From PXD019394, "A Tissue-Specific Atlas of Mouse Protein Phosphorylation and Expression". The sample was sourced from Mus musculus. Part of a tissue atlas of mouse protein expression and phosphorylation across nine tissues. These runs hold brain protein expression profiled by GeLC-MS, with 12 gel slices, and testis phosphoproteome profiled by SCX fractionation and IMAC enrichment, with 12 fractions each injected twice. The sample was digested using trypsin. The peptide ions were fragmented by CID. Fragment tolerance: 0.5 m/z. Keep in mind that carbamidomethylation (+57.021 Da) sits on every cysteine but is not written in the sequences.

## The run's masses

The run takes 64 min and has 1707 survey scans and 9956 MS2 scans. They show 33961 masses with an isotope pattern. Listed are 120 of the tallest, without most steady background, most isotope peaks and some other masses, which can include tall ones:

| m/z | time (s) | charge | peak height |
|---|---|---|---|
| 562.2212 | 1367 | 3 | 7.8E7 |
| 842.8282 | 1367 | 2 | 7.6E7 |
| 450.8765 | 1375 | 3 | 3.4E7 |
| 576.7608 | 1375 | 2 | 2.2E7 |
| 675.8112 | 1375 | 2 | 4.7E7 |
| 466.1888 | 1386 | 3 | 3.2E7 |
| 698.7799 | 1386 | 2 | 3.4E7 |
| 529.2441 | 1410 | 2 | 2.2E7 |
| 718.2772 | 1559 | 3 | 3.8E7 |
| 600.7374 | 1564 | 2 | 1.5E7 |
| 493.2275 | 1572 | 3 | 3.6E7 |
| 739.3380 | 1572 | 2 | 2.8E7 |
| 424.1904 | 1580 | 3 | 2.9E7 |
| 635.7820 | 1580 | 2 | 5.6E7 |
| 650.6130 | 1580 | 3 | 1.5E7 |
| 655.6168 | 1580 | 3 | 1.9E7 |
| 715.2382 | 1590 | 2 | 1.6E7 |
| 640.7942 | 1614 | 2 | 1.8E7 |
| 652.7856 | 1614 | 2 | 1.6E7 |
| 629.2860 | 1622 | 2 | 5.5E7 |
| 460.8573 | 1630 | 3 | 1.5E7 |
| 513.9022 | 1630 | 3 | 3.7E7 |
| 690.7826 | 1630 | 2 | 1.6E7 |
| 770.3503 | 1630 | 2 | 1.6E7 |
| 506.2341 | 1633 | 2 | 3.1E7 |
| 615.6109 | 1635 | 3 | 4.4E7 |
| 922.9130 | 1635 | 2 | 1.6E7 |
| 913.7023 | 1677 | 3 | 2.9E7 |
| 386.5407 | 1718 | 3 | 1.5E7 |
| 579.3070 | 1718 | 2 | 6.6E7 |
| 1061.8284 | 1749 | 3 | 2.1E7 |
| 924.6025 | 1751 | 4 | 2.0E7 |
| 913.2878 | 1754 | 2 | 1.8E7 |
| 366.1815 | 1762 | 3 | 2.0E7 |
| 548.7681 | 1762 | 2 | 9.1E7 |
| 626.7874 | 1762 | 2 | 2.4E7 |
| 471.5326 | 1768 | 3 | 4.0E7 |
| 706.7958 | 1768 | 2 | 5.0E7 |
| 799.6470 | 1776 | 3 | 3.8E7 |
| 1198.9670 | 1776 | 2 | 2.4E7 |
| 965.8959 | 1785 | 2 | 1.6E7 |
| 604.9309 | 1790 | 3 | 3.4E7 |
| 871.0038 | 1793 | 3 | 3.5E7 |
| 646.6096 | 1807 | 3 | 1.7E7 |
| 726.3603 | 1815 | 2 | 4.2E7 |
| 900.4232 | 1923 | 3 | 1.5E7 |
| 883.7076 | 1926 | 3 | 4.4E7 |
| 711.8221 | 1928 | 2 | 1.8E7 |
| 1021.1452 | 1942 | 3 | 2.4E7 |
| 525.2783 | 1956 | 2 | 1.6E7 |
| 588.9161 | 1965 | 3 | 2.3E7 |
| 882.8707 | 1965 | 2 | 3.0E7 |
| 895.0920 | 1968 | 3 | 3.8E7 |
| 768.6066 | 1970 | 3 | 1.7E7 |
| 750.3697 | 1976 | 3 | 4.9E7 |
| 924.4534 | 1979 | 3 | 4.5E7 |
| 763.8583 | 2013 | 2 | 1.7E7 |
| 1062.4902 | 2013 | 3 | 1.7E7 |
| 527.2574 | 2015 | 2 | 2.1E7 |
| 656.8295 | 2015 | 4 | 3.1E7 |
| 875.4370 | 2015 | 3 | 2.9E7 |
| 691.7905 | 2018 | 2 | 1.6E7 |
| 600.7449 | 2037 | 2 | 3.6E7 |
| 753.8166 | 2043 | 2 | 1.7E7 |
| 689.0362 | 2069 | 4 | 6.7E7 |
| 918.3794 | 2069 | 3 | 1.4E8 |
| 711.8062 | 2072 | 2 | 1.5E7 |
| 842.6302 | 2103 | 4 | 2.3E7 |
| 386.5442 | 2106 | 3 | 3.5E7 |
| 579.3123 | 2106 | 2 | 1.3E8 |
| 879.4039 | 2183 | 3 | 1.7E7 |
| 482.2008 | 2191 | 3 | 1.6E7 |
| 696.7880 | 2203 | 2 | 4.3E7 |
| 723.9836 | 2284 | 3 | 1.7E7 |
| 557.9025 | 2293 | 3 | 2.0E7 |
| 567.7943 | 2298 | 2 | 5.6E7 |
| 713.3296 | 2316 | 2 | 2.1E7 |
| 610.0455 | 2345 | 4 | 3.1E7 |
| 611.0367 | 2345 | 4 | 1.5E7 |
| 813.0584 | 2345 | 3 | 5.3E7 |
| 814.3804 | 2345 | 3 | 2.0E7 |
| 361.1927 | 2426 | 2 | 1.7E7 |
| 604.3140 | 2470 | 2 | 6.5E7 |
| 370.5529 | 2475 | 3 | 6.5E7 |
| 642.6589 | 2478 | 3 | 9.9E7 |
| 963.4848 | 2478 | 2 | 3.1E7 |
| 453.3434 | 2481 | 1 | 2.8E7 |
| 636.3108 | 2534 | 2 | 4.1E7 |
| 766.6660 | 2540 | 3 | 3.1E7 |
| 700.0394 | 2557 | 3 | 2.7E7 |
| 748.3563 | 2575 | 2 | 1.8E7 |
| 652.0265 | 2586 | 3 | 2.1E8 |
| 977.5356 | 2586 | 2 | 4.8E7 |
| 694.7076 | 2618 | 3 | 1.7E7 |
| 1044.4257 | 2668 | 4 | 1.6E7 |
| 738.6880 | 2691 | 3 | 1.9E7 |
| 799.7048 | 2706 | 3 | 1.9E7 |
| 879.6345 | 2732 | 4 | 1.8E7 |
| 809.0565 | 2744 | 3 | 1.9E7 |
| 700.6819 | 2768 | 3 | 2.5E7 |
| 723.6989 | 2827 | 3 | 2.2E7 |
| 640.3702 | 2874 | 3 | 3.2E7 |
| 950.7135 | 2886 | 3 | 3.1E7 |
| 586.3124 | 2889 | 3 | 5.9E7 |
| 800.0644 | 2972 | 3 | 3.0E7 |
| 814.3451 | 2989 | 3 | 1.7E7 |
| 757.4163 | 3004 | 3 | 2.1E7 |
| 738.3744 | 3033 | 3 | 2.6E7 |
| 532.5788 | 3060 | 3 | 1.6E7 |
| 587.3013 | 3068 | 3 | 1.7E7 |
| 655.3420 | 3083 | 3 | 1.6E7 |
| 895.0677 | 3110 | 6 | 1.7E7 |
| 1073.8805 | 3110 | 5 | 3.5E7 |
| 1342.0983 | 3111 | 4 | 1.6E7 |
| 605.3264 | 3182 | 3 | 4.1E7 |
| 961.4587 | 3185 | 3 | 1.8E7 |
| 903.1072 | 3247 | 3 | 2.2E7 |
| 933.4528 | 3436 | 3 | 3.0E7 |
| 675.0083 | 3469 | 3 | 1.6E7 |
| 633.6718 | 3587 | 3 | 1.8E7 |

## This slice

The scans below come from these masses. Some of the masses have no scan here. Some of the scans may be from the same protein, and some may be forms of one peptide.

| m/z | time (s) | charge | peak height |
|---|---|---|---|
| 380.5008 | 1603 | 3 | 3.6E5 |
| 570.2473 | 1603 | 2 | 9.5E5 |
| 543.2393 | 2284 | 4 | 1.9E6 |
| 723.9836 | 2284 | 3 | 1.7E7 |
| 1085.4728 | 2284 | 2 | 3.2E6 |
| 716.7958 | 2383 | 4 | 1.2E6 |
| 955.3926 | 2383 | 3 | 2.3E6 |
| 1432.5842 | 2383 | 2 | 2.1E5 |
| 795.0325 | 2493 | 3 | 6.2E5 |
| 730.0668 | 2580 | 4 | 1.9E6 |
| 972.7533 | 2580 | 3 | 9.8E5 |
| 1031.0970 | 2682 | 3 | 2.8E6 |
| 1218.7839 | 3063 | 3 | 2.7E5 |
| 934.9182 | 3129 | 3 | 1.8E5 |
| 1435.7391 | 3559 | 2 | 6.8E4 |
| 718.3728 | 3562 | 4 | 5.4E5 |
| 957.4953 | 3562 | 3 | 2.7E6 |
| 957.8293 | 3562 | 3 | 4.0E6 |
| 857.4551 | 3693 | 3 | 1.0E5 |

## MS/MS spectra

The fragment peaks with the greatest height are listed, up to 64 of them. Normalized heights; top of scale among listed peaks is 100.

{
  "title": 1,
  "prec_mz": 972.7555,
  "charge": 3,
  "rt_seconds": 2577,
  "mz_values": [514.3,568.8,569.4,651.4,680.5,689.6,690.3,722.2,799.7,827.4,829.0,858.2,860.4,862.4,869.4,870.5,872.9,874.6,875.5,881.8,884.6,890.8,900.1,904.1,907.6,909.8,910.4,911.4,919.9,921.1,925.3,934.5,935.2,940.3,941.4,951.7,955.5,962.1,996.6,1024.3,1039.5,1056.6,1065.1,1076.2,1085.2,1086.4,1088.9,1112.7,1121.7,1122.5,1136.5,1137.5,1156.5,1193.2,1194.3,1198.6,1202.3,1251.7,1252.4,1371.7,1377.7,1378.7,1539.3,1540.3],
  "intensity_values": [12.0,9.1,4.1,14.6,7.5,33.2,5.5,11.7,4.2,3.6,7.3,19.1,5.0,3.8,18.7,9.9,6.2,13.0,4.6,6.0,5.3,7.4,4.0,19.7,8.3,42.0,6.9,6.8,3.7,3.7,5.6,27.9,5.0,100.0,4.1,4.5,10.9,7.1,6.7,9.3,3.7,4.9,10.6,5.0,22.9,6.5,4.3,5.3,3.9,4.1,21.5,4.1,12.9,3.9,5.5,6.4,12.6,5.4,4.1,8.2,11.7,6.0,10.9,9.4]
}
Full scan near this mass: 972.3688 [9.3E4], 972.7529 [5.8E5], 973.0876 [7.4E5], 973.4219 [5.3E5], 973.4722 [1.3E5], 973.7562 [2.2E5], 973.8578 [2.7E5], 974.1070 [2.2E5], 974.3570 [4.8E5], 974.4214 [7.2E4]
Fragment matches: y4 (514.3); y10^2 (568.8); y5 (651.4); y13^2 (689.6); b6-98 (690.3); y6 (722.2); b7-98 (827.4); y7 (869.4); y7 isotope (870.5); b7 (925.3); prec-98^3 (940.3); y19^2 (996.6); b19^2 (1024.3); y9 (1039.5); y20^2 (1065.1); y21^2 (1121.7); y10 (1136.5); y10 isotope (1137.5); b22^2 (1202.3); y23^2 (1251.7); b25^2 (1371.7); y13 (1377.7); y13 isotope (1378.7); b13 (1539.3); b13 isotope (1540.3)
Candidate: SCS[+79.9663]MELHGEGNQEPGSPAVFAHPLER
Match confidence: possible
Close rivals: S[+79.9663]CSMELHGEGNQEPGSPAVFAHPLER (possible)
The site of the modification is ambiguous.

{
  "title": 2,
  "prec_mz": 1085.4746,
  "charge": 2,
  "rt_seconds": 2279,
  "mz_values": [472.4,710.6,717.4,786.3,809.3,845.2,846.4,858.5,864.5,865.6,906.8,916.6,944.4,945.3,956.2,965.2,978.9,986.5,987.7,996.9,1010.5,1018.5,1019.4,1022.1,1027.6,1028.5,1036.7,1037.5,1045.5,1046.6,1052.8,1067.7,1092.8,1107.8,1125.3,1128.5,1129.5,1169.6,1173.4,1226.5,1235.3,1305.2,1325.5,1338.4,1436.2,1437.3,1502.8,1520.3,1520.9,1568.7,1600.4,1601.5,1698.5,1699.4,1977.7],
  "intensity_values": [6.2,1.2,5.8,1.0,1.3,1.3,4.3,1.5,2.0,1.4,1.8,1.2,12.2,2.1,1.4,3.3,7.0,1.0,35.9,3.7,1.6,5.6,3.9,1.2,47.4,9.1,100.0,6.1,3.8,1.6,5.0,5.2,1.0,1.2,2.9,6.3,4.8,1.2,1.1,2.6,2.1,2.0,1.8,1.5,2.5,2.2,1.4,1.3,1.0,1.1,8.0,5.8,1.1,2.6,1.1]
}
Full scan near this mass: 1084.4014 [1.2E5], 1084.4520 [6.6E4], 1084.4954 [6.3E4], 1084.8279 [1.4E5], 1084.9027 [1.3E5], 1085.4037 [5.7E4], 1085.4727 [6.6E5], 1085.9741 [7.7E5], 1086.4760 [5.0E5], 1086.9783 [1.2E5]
Fragment matches: y4 (472.4); b6 (717.4); y8-98 (846.4); y8 (944.4); y8 isotope (945.3); y9-98 (1027.6); y9-98 isotope (1028.5); prec-98^2 (1036.7); b9 (1045.5); b9 isotope (1046.6); b10-98 (1128.5); b10-98 isotope (1129.5); b10 (1226.5)
Candidate: KLSSWDQAET[+79.9663]PGHT[+79.9663]PSLR
Match confidence: probable
Close rivals: KLSSWDQAET[+79.9663]PGHTPS[+79.9663]LR (unlikely)
The site of the modification is ambiguous.

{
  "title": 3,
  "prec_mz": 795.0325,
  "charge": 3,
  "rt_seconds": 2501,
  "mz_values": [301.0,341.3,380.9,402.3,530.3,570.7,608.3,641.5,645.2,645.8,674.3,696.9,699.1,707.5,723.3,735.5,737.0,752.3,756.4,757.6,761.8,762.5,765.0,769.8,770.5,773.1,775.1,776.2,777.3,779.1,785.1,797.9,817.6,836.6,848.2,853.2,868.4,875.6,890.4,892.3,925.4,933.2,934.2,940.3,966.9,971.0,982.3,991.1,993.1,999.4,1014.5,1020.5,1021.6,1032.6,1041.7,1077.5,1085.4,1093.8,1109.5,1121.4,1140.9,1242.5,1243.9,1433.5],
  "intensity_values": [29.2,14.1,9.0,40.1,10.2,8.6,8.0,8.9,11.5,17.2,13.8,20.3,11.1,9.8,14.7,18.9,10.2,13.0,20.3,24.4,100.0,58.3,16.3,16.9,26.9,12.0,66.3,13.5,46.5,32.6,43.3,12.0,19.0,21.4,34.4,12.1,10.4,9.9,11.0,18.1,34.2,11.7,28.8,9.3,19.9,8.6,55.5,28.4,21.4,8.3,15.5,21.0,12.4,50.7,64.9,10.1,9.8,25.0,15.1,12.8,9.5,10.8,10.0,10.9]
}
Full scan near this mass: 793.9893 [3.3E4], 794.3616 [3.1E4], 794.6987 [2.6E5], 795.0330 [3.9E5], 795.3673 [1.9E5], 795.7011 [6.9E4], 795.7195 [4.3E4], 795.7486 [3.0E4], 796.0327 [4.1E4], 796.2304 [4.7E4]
Fragment matches: y3 (301.0); y4 (402.3); b11^2 (645.2); b5 (674.3); prec-98^3 (761.8); b6 (775.1); b6 isotope (776.2); b15^2 (836.6); y8 (892.3); b8-18 or b17-18^2 (925.4); b17^2 (934.2); b18-18^2 or b18-17^2 (982.3); b18^2 (991.1); b19-18^2 (1032.6); b19^2 (1041.7); b21-18^2 (1109.5)
Candidate: SRWDETPASQMGGST[+79.9663]PVLTPGK picked at isotope +1
Match confidence: possible
Close rivals: SRWDETPASQMGGS[+79.9663]TPVLTPGK picked at isotope +1 (unlikely); SRWDETPAS[+79.9663]QMGGSTPVLTPGK picked at isotope +1 (unlikely); SRWDET[+79.9663]PASQMGGSTPVLTPGK picked at isotope +1 (unlikely)
The site of the modification is ambiguous.

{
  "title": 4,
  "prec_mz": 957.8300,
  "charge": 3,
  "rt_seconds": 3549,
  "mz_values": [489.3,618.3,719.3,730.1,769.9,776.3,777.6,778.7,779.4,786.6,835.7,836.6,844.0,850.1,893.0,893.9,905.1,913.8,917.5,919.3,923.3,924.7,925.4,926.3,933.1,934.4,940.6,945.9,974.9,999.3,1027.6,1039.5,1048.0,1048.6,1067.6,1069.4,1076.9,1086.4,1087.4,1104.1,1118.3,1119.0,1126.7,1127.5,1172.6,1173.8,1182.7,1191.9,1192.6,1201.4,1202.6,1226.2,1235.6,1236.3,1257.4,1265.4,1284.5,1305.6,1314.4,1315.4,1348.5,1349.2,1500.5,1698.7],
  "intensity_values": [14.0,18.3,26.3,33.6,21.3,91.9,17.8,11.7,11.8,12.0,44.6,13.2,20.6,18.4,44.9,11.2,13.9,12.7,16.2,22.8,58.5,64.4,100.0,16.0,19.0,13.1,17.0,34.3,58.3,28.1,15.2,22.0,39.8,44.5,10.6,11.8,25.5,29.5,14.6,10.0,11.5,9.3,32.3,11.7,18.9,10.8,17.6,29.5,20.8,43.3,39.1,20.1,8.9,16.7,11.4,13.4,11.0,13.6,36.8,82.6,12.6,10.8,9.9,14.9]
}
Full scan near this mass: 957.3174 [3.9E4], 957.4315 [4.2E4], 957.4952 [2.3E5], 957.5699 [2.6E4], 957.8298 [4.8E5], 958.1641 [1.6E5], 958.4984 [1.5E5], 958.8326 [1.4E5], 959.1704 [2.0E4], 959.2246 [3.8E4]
Fragment matches: y4 (489.3); y5 (618.3); y6 (719.3); b14-98^2 (730.1); b14-18^2 (769.9); y7 (776.3); b14^2 (779.4); b15-98^2 (786.6); b15^2 (835.7); b16-98^2 (844.0); y15^2 (850.1); b16^2 (893.0); y8 (923.3); prec-98^3 (924.7); b17^2 (974.9); b18-98^2 (999.3); b19-98^2 (1027.6); b18^2 (1048.0); b19-18^2 (1067.6); y9-17 (1069.4); y9 (1086.4); y9 isotope (1087.4); b10 (1172.6); b10 isotope (1173.8); b21-18^2 (1182.7); b21^2 (1191.9); y10 (1201.4); b22-18^2 (1226.2); b23-98^2 or b22^2 (1235.6); b23^2 (1284.5); y23-18^2 (1305.6); y23^2 or y11 (1314.4); b24^2 (1348.5); y15 (1698.7)
Candidate: NKPLS[+79.9663]PIKLTPTSVLDYFGTESVQR picked at isotope +1
Match confidence: probable
Close rivals: NKPLSPIKLT[+79.9663]PTSVLDYFGTESVQR picked at isotope +1 (unlikely)
The site of the modification is ambiguous.

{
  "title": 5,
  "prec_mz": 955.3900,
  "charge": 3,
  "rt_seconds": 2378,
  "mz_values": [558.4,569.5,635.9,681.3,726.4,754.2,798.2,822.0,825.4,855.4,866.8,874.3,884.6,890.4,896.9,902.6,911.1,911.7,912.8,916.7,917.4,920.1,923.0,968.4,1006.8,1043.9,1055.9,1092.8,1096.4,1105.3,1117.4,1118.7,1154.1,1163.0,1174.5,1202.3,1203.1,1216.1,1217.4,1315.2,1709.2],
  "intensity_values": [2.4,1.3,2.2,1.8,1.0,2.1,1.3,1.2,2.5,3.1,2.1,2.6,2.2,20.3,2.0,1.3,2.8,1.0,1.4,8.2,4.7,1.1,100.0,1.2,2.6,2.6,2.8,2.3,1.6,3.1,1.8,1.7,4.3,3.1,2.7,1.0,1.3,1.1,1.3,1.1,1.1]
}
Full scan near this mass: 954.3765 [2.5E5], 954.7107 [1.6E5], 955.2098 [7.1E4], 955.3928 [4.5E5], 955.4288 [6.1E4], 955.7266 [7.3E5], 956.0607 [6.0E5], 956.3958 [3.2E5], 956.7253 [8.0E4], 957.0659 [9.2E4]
Fragment matches: b5 (558.4); y10^2 (635.9); b7 (754.2); y13-98^2 (825.4); y22-17^3 or y22-18^3 (916.7); prec-98^3 (923.0); y16-98^2 (1006.8); b18-98^2 (1043.9); y16^2 (1055.9); b18^2 (1092.8); y18^2 (1154.1)
Candidate: VSQKDPVTYVS[+79.9663]ET[+79.9663]DEDDDFVCKK
Match confidence: probable

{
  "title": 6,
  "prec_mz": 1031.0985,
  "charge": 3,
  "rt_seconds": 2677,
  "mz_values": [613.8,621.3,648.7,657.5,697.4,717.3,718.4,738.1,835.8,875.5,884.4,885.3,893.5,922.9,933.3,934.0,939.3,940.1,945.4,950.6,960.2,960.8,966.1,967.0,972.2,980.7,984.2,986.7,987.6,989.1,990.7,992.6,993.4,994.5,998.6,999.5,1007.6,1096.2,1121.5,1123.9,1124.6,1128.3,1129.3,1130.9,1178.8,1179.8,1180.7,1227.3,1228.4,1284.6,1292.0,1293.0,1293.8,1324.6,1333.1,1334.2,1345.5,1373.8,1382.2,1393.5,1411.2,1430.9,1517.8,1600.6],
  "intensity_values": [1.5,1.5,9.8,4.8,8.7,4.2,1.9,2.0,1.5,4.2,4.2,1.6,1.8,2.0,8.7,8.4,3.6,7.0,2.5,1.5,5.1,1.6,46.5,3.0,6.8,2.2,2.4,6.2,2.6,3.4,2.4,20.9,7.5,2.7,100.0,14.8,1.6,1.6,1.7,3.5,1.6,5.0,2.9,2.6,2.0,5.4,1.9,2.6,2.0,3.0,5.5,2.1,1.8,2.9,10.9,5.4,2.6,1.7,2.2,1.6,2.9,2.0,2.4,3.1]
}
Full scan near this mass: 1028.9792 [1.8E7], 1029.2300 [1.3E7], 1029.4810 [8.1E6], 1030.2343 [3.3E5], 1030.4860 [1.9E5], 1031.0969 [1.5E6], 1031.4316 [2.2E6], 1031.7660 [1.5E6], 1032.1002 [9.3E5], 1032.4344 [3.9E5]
Fragment matches: y10^2 or y11-98^2 (648.7); y11^2 (697.4); y15-98^2 (884.4); y16^2 (984.2); prec-98^3 (998.6); b20^2 (1227.3); b22-98^2 or y22-18^2 (1333.1); b13 (1517.8); b14-98 (1600.6)
Candidate: KLS[+79.9663]SWDQAETPGHT[+79.9663]PSLRWDET[+79.9663]PGR
Match confidence: possible
Close rivals: KLSS[+79.9663]WDQAETPGHT[+79.9663]PSLRWDET[+79.9663]PGR (unlikely); KLSSWDQAET[+79.9663]PGHT[+79.9663]PSLRWDET[+79.9663]PGR (unlikely)
The site of the modification is ambiguous.

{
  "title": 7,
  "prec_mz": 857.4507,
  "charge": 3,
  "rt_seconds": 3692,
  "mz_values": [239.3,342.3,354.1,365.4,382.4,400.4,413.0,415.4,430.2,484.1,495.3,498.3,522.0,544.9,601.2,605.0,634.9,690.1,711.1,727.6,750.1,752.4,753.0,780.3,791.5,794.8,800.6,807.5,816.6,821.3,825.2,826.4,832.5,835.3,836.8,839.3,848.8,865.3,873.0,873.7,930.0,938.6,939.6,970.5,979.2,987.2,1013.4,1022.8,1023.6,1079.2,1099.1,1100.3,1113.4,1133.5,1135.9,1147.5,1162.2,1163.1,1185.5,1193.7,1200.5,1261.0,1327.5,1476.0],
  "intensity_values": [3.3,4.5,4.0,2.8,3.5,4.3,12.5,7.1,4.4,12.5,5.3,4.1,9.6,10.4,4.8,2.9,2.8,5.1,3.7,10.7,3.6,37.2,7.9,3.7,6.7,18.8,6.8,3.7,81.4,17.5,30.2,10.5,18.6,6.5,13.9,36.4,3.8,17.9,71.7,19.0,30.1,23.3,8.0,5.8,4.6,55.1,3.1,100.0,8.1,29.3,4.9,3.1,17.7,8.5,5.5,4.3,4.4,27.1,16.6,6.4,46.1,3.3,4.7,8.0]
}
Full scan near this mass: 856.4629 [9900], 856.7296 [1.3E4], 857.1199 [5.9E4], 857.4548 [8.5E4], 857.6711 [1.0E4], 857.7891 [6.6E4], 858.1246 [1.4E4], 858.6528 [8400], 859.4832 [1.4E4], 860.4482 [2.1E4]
Fragment matches: b4 (413.0); y14^3 or y9^2 (544.9); y10^2 (601.2); b12^2 (634.9); y13^2 (752.4); y21-18^3 (794.8); y14^2 (816.6); b8 (825.2); y15^2 (873.0); y16^2 (930.0); b9 (938.6); b9 isotope (939.6); y17^2 (987.2); y8-18 (1013.4); y18^2 (1022.8); y19^2 (1079.2); y20^2 (1135.9); y21^2 (1200.5)
Candidate: AVEILADIIQ[+0.9840]NSTLGEAEIERER
Match confidence: possible
Close rivals: AVEILADIIQNSTLGEAEIERER picked at isotope +1 (unlikely); AVEILADIIQN[+0.9840]STLGEAEIERER (unlikely)

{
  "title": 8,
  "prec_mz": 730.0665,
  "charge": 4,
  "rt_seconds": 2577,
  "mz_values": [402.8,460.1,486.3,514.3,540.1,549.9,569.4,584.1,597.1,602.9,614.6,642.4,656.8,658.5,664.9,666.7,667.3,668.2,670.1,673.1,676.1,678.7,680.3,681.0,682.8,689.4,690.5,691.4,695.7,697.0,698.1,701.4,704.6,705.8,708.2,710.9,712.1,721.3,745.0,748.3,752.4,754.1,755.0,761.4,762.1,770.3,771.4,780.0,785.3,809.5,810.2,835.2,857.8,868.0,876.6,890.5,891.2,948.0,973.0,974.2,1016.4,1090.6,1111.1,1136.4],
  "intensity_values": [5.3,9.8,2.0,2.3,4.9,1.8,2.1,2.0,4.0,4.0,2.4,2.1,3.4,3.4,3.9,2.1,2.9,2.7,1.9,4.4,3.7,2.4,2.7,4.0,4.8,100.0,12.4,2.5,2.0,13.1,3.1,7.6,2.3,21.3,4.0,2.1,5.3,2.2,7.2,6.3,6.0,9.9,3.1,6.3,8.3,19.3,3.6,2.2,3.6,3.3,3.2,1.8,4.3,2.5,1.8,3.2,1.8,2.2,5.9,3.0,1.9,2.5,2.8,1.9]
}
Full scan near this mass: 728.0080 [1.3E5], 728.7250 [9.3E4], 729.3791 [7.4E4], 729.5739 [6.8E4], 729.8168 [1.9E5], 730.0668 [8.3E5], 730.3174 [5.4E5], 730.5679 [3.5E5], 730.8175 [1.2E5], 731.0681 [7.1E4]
Fragment matches: y13^3 (460.1); y4 (514.3); b12-98^2 (656.8); y13^2 (689.4); b12-18^2 (697.0); b13-98^2 (721.3); y14^2 (754.1); b13-17^2 (762.1); b13^2 or b6-18 (770.3); b17-98^2 (890.5)
Candidate: S[+79.9663]CSMELHGEGNQEPGSPAVFAHPLER picked at isotope +1
Match confidence: possible
Close rivals: SCS[+79.9663]MELHGEGNQEPGSPAVFAHPLER picked at isotope +1 (possible)
The site of the modification is ambiguous.

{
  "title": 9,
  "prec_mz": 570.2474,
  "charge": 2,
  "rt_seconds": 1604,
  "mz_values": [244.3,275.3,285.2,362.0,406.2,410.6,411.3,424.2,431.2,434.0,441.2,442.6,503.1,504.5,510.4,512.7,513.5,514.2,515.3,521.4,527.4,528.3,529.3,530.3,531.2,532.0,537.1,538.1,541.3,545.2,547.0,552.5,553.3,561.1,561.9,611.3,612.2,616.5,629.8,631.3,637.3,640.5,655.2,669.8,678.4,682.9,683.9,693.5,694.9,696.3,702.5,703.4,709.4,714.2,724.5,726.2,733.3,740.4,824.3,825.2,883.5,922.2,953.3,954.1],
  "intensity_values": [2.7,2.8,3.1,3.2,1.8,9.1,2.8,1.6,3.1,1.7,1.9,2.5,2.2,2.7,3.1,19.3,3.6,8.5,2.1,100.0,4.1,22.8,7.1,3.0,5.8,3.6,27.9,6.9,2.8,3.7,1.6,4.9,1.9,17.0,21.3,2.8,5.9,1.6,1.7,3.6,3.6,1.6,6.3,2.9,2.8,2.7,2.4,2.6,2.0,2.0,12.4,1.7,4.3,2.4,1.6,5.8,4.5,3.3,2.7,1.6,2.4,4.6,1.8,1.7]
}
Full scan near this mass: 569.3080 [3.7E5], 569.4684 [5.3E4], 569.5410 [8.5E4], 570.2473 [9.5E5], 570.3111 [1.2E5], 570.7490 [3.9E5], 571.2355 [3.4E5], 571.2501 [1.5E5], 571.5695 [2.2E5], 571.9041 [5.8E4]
Fragment matches: y7-18^2 (410.6); b4-98 (514.2); b4-98 isotope (515.3); prec-98^2 (521.4); y5 (528.3); y5 isotope (529.3); prec-18^2 (561.1); b4 (612.2); y7-98 (740.4); b7-98 (824.3); b7-98 isotope (825.2)
Candidate: WDET[+79.9663]PGRAK
Match confidence: confident

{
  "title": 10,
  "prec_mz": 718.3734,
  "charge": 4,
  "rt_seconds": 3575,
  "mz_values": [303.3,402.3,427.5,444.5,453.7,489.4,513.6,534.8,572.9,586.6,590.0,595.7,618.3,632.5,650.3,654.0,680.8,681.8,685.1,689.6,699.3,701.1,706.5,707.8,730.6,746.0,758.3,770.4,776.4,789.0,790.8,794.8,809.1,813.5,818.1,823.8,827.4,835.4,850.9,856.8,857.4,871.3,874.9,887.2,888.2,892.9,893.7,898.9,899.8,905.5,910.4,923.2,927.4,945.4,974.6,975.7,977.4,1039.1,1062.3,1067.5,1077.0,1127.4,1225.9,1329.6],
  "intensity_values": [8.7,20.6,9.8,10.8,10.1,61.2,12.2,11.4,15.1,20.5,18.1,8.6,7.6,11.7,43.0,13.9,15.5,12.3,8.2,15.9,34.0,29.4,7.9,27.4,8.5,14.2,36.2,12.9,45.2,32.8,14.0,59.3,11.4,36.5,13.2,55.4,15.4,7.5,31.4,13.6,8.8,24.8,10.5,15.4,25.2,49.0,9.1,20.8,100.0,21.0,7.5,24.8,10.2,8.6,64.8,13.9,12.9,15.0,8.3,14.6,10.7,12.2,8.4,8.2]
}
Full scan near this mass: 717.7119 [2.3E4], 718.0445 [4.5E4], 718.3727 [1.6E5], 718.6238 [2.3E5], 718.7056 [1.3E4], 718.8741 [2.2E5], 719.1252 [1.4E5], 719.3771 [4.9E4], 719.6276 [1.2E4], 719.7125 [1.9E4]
Fragment matches: y2 (303.3); y3 (402.3); y4 (489.4); b11-98^2 or b10^2 (586.6); y5 (618.3); b17^3 (650.3); b18^3 or b6-18 (699.3); y12^2 (707.8); y7 (776.4); b21^3 (794.8); b22^3 (823.8); b15^2 (835.4); b16^2 (892.9); y8-18 (905.5); y8 (923.2); b17^2 (974.6); b18-18^2 (1039.1); b20^2 (1127.4)
Candidate: NKPLS[+79.9663]PIKLTPTSVLDYFGTESVQR
Match confidence: probable
Close rivals: NKPLSPIKLT[+79.9663]PTSVLDYFGTESVQR (unlikely); NKPLSPIKLTPTS[+79.9663]VLDYFGTESVQR (unlikely)
The site of the modification is ambiguous.

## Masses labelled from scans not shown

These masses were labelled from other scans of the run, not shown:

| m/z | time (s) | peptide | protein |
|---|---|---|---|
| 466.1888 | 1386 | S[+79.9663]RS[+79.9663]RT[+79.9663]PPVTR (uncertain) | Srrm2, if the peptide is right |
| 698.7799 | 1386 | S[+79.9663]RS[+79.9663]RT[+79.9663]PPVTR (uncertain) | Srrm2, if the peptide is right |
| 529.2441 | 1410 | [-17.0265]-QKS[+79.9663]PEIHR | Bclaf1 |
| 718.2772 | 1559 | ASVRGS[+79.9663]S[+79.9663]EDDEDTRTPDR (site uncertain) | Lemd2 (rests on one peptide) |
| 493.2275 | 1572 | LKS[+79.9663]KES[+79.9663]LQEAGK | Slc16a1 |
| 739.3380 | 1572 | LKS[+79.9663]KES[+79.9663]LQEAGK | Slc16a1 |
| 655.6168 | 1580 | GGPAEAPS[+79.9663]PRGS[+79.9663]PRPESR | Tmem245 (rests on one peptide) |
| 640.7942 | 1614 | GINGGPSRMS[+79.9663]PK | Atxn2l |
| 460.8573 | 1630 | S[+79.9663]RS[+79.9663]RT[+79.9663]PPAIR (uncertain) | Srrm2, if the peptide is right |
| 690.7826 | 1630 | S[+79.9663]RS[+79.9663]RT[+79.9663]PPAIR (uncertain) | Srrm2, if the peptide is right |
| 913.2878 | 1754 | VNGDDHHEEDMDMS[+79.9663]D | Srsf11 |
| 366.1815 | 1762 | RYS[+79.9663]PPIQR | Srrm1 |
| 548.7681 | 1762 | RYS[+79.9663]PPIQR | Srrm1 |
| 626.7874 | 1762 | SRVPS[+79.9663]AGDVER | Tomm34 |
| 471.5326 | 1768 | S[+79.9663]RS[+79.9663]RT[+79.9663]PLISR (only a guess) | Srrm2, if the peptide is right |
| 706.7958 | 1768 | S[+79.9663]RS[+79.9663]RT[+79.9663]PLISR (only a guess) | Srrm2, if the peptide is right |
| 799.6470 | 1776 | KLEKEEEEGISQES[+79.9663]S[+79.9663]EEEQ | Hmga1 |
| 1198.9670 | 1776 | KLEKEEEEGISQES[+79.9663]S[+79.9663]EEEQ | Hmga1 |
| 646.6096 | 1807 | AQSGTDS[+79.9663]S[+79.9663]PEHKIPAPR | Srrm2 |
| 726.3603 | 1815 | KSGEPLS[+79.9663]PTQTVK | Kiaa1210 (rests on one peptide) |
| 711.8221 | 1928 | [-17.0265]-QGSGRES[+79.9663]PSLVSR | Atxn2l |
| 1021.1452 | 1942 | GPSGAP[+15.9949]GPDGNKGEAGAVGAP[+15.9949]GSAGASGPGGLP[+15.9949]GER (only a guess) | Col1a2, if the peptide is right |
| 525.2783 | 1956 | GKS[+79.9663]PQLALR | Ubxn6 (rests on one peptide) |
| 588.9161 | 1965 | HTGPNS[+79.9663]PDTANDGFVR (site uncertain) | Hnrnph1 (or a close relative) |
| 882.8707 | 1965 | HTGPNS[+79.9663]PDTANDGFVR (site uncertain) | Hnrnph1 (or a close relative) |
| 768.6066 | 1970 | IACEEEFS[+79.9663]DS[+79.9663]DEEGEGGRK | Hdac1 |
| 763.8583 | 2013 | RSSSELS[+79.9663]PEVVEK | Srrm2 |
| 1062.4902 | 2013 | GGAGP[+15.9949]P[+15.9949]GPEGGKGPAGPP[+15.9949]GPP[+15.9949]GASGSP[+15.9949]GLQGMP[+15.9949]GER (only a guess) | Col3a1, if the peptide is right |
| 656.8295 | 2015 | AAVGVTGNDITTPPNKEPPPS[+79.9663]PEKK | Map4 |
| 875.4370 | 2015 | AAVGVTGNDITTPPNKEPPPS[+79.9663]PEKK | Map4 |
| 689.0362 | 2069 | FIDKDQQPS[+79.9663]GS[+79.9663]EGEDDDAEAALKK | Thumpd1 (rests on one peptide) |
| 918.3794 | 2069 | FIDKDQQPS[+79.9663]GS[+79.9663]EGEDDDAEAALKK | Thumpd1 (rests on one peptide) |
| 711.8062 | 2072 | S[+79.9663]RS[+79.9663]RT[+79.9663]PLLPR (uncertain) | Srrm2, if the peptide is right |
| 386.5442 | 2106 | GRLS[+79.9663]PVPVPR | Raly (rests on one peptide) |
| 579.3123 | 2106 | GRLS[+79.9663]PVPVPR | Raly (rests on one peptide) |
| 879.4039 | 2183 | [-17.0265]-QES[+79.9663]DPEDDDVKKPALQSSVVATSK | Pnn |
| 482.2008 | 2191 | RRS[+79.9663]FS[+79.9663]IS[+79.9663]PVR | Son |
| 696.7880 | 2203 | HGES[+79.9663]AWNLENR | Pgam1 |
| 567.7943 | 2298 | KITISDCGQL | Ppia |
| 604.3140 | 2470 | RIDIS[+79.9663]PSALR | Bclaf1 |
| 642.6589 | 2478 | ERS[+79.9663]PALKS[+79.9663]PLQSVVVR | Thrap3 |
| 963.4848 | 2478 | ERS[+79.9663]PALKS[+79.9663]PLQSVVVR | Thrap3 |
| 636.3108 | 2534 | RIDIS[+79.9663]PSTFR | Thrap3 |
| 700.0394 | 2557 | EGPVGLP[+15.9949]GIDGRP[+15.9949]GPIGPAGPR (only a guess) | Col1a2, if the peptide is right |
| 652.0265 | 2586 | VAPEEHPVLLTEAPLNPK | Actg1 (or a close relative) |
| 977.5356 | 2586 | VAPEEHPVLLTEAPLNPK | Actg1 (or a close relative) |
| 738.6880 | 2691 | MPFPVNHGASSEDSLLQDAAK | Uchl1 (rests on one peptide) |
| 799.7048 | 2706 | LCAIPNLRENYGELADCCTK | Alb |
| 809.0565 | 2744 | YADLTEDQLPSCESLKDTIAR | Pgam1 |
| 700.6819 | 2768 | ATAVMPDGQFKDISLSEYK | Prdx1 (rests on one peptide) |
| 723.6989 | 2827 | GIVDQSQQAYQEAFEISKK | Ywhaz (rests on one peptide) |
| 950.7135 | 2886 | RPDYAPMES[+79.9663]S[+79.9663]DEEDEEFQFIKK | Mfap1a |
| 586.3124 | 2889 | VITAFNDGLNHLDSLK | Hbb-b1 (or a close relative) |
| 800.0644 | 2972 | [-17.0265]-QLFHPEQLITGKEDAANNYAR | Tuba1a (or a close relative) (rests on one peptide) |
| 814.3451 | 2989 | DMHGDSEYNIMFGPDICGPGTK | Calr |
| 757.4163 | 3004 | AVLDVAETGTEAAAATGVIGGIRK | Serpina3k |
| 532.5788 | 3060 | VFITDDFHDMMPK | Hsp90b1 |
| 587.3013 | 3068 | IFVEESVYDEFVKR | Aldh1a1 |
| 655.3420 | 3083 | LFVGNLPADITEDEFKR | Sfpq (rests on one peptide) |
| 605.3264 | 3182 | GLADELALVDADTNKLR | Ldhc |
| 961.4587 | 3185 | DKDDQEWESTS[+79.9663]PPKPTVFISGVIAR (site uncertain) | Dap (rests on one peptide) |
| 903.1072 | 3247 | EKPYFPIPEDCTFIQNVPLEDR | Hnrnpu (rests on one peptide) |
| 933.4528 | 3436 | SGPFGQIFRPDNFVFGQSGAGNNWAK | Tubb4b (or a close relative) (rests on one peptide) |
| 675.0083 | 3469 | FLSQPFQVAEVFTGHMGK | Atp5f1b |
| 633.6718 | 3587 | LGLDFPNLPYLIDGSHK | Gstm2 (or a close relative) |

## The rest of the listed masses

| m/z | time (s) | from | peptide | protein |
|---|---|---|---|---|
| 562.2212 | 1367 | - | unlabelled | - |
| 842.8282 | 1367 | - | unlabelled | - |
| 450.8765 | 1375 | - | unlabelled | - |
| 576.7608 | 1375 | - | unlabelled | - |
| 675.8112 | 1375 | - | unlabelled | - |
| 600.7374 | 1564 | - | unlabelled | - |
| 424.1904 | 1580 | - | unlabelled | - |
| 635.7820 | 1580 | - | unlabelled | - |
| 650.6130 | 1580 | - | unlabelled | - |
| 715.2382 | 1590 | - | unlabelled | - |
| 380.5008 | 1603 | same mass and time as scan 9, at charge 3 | WDET[+79.9663]PGRAK | Sf3b1 |
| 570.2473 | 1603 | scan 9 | WDET[+79.9663]PGRAK | Sf3b1 |
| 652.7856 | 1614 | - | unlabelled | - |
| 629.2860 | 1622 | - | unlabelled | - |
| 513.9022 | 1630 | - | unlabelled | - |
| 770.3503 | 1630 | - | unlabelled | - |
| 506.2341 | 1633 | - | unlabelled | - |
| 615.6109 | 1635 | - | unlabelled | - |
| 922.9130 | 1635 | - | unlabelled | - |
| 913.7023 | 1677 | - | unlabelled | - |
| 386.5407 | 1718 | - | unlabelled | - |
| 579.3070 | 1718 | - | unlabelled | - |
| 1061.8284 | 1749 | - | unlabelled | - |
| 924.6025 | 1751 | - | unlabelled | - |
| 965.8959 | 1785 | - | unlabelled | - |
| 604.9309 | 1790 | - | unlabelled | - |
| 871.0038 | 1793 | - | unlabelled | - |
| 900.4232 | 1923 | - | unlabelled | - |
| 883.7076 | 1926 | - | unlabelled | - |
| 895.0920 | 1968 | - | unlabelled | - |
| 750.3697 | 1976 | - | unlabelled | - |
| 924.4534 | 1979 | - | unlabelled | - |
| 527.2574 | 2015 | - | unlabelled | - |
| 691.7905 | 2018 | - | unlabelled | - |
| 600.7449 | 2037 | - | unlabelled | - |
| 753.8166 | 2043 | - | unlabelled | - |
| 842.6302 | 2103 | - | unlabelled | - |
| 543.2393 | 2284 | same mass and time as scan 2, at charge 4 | KLSSWDQAET[+79.9663]PGHT[+79.9663]PSLR (site uncertain) | Sf3b1 |
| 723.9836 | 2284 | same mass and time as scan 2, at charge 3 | KLSSWDQAET[+79.9663]PGHT[+79.9663]PSLR (site uncertain) | Sf3b1 |
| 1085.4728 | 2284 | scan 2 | KLSSWDQAET[+79.9663]PGHT[+79.9663]PSLR (site uncertain) | Sf3b1 |
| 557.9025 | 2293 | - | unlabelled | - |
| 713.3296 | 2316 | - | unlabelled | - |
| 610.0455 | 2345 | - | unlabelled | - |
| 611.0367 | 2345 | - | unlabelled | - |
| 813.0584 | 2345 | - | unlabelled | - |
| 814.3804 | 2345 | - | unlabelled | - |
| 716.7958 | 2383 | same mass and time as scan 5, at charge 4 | VSQKDPVTYVS[+79.9663]ET[+79.9663]DEDDDFVCKK | Rfc1 |
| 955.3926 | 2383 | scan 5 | VSQKDPVTYVS[+79.9663]ET[+79.9663]DEDDDFVCKK | Rfc1 |
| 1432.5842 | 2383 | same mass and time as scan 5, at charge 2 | VSQKDPVTYVS[+79.9663]ET[+79.9663]DEDDDFVCKK | Rfc1 |
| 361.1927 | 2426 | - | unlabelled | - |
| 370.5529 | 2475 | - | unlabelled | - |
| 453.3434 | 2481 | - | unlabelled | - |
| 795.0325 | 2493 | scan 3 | SRWDETPASQMGGST[+79.9663]PVLTPGK picked at isotope +1 (site uncertain) | Sf3b1 |
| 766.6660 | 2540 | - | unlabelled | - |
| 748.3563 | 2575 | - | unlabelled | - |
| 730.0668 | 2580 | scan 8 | S[+79.9663]CSMELHGEGNQEPGSPAVFAHPLER picked at isotope +1 (site uncertain) | Dennd4c |
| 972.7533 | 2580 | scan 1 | SCS[+79.9663]MELHGEGNQEPGSPAVFAHPLER (site uncertain) | Dennd4c |
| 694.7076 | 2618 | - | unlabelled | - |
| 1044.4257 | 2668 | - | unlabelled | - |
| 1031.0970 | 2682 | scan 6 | KLS[+79.9663]SWDQAETPGHT[+79.9663]PSLRWDET[+79.9663]PGR (only a guess) | Sf3b1, if the peptide is right |
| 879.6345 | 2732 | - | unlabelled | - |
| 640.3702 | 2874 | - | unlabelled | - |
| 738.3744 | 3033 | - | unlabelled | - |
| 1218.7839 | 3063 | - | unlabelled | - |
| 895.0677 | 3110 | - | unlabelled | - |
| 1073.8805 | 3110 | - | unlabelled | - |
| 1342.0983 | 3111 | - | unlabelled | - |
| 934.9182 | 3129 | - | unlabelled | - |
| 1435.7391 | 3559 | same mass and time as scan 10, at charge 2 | NKPLS[+79.9663]PIKLTPTSVLDYFGTESVQR (site uncertain) | Rfc1 |
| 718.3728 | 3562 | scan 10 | NKPLS[+79.9663]PIKLTPTSVLDYFGTESVQR (site uncertain) | Rfc1 |
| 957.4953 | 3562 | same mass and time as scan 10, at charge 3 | NKPLS[+79.9663]PIKLTPTSVLDYFGTESVQR (site uncertain) | Rfc1 |
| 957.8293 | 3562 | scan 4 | NKPLS[+79.9663]PIKLTPTSVLDYFGTESVQR picked at isotope +1 (site uncertain) | Rfc1 |
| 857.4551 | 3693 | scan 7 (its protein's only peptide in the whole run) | AVEILADIIQ[+0.9840]NSTLGEAEIERER (modification uncertain) | Pmpcb (rests on one peptide) |

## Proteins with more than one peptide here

- Scans 2, 3 and 9: 3 peptides of Splicing factor 3B subunit 1 (Sf3b1, Q99NB9). These scans cover residues 214-240 and 336-357 of its 1304 residues. Scan 6 may belong here too.
- Scans 4, 5 and 10: 2 peptides of Replication factor C subunit 1 (Rfc1, P35601). These scans cover residues 97-119 and 151-175 of its 1131 residues.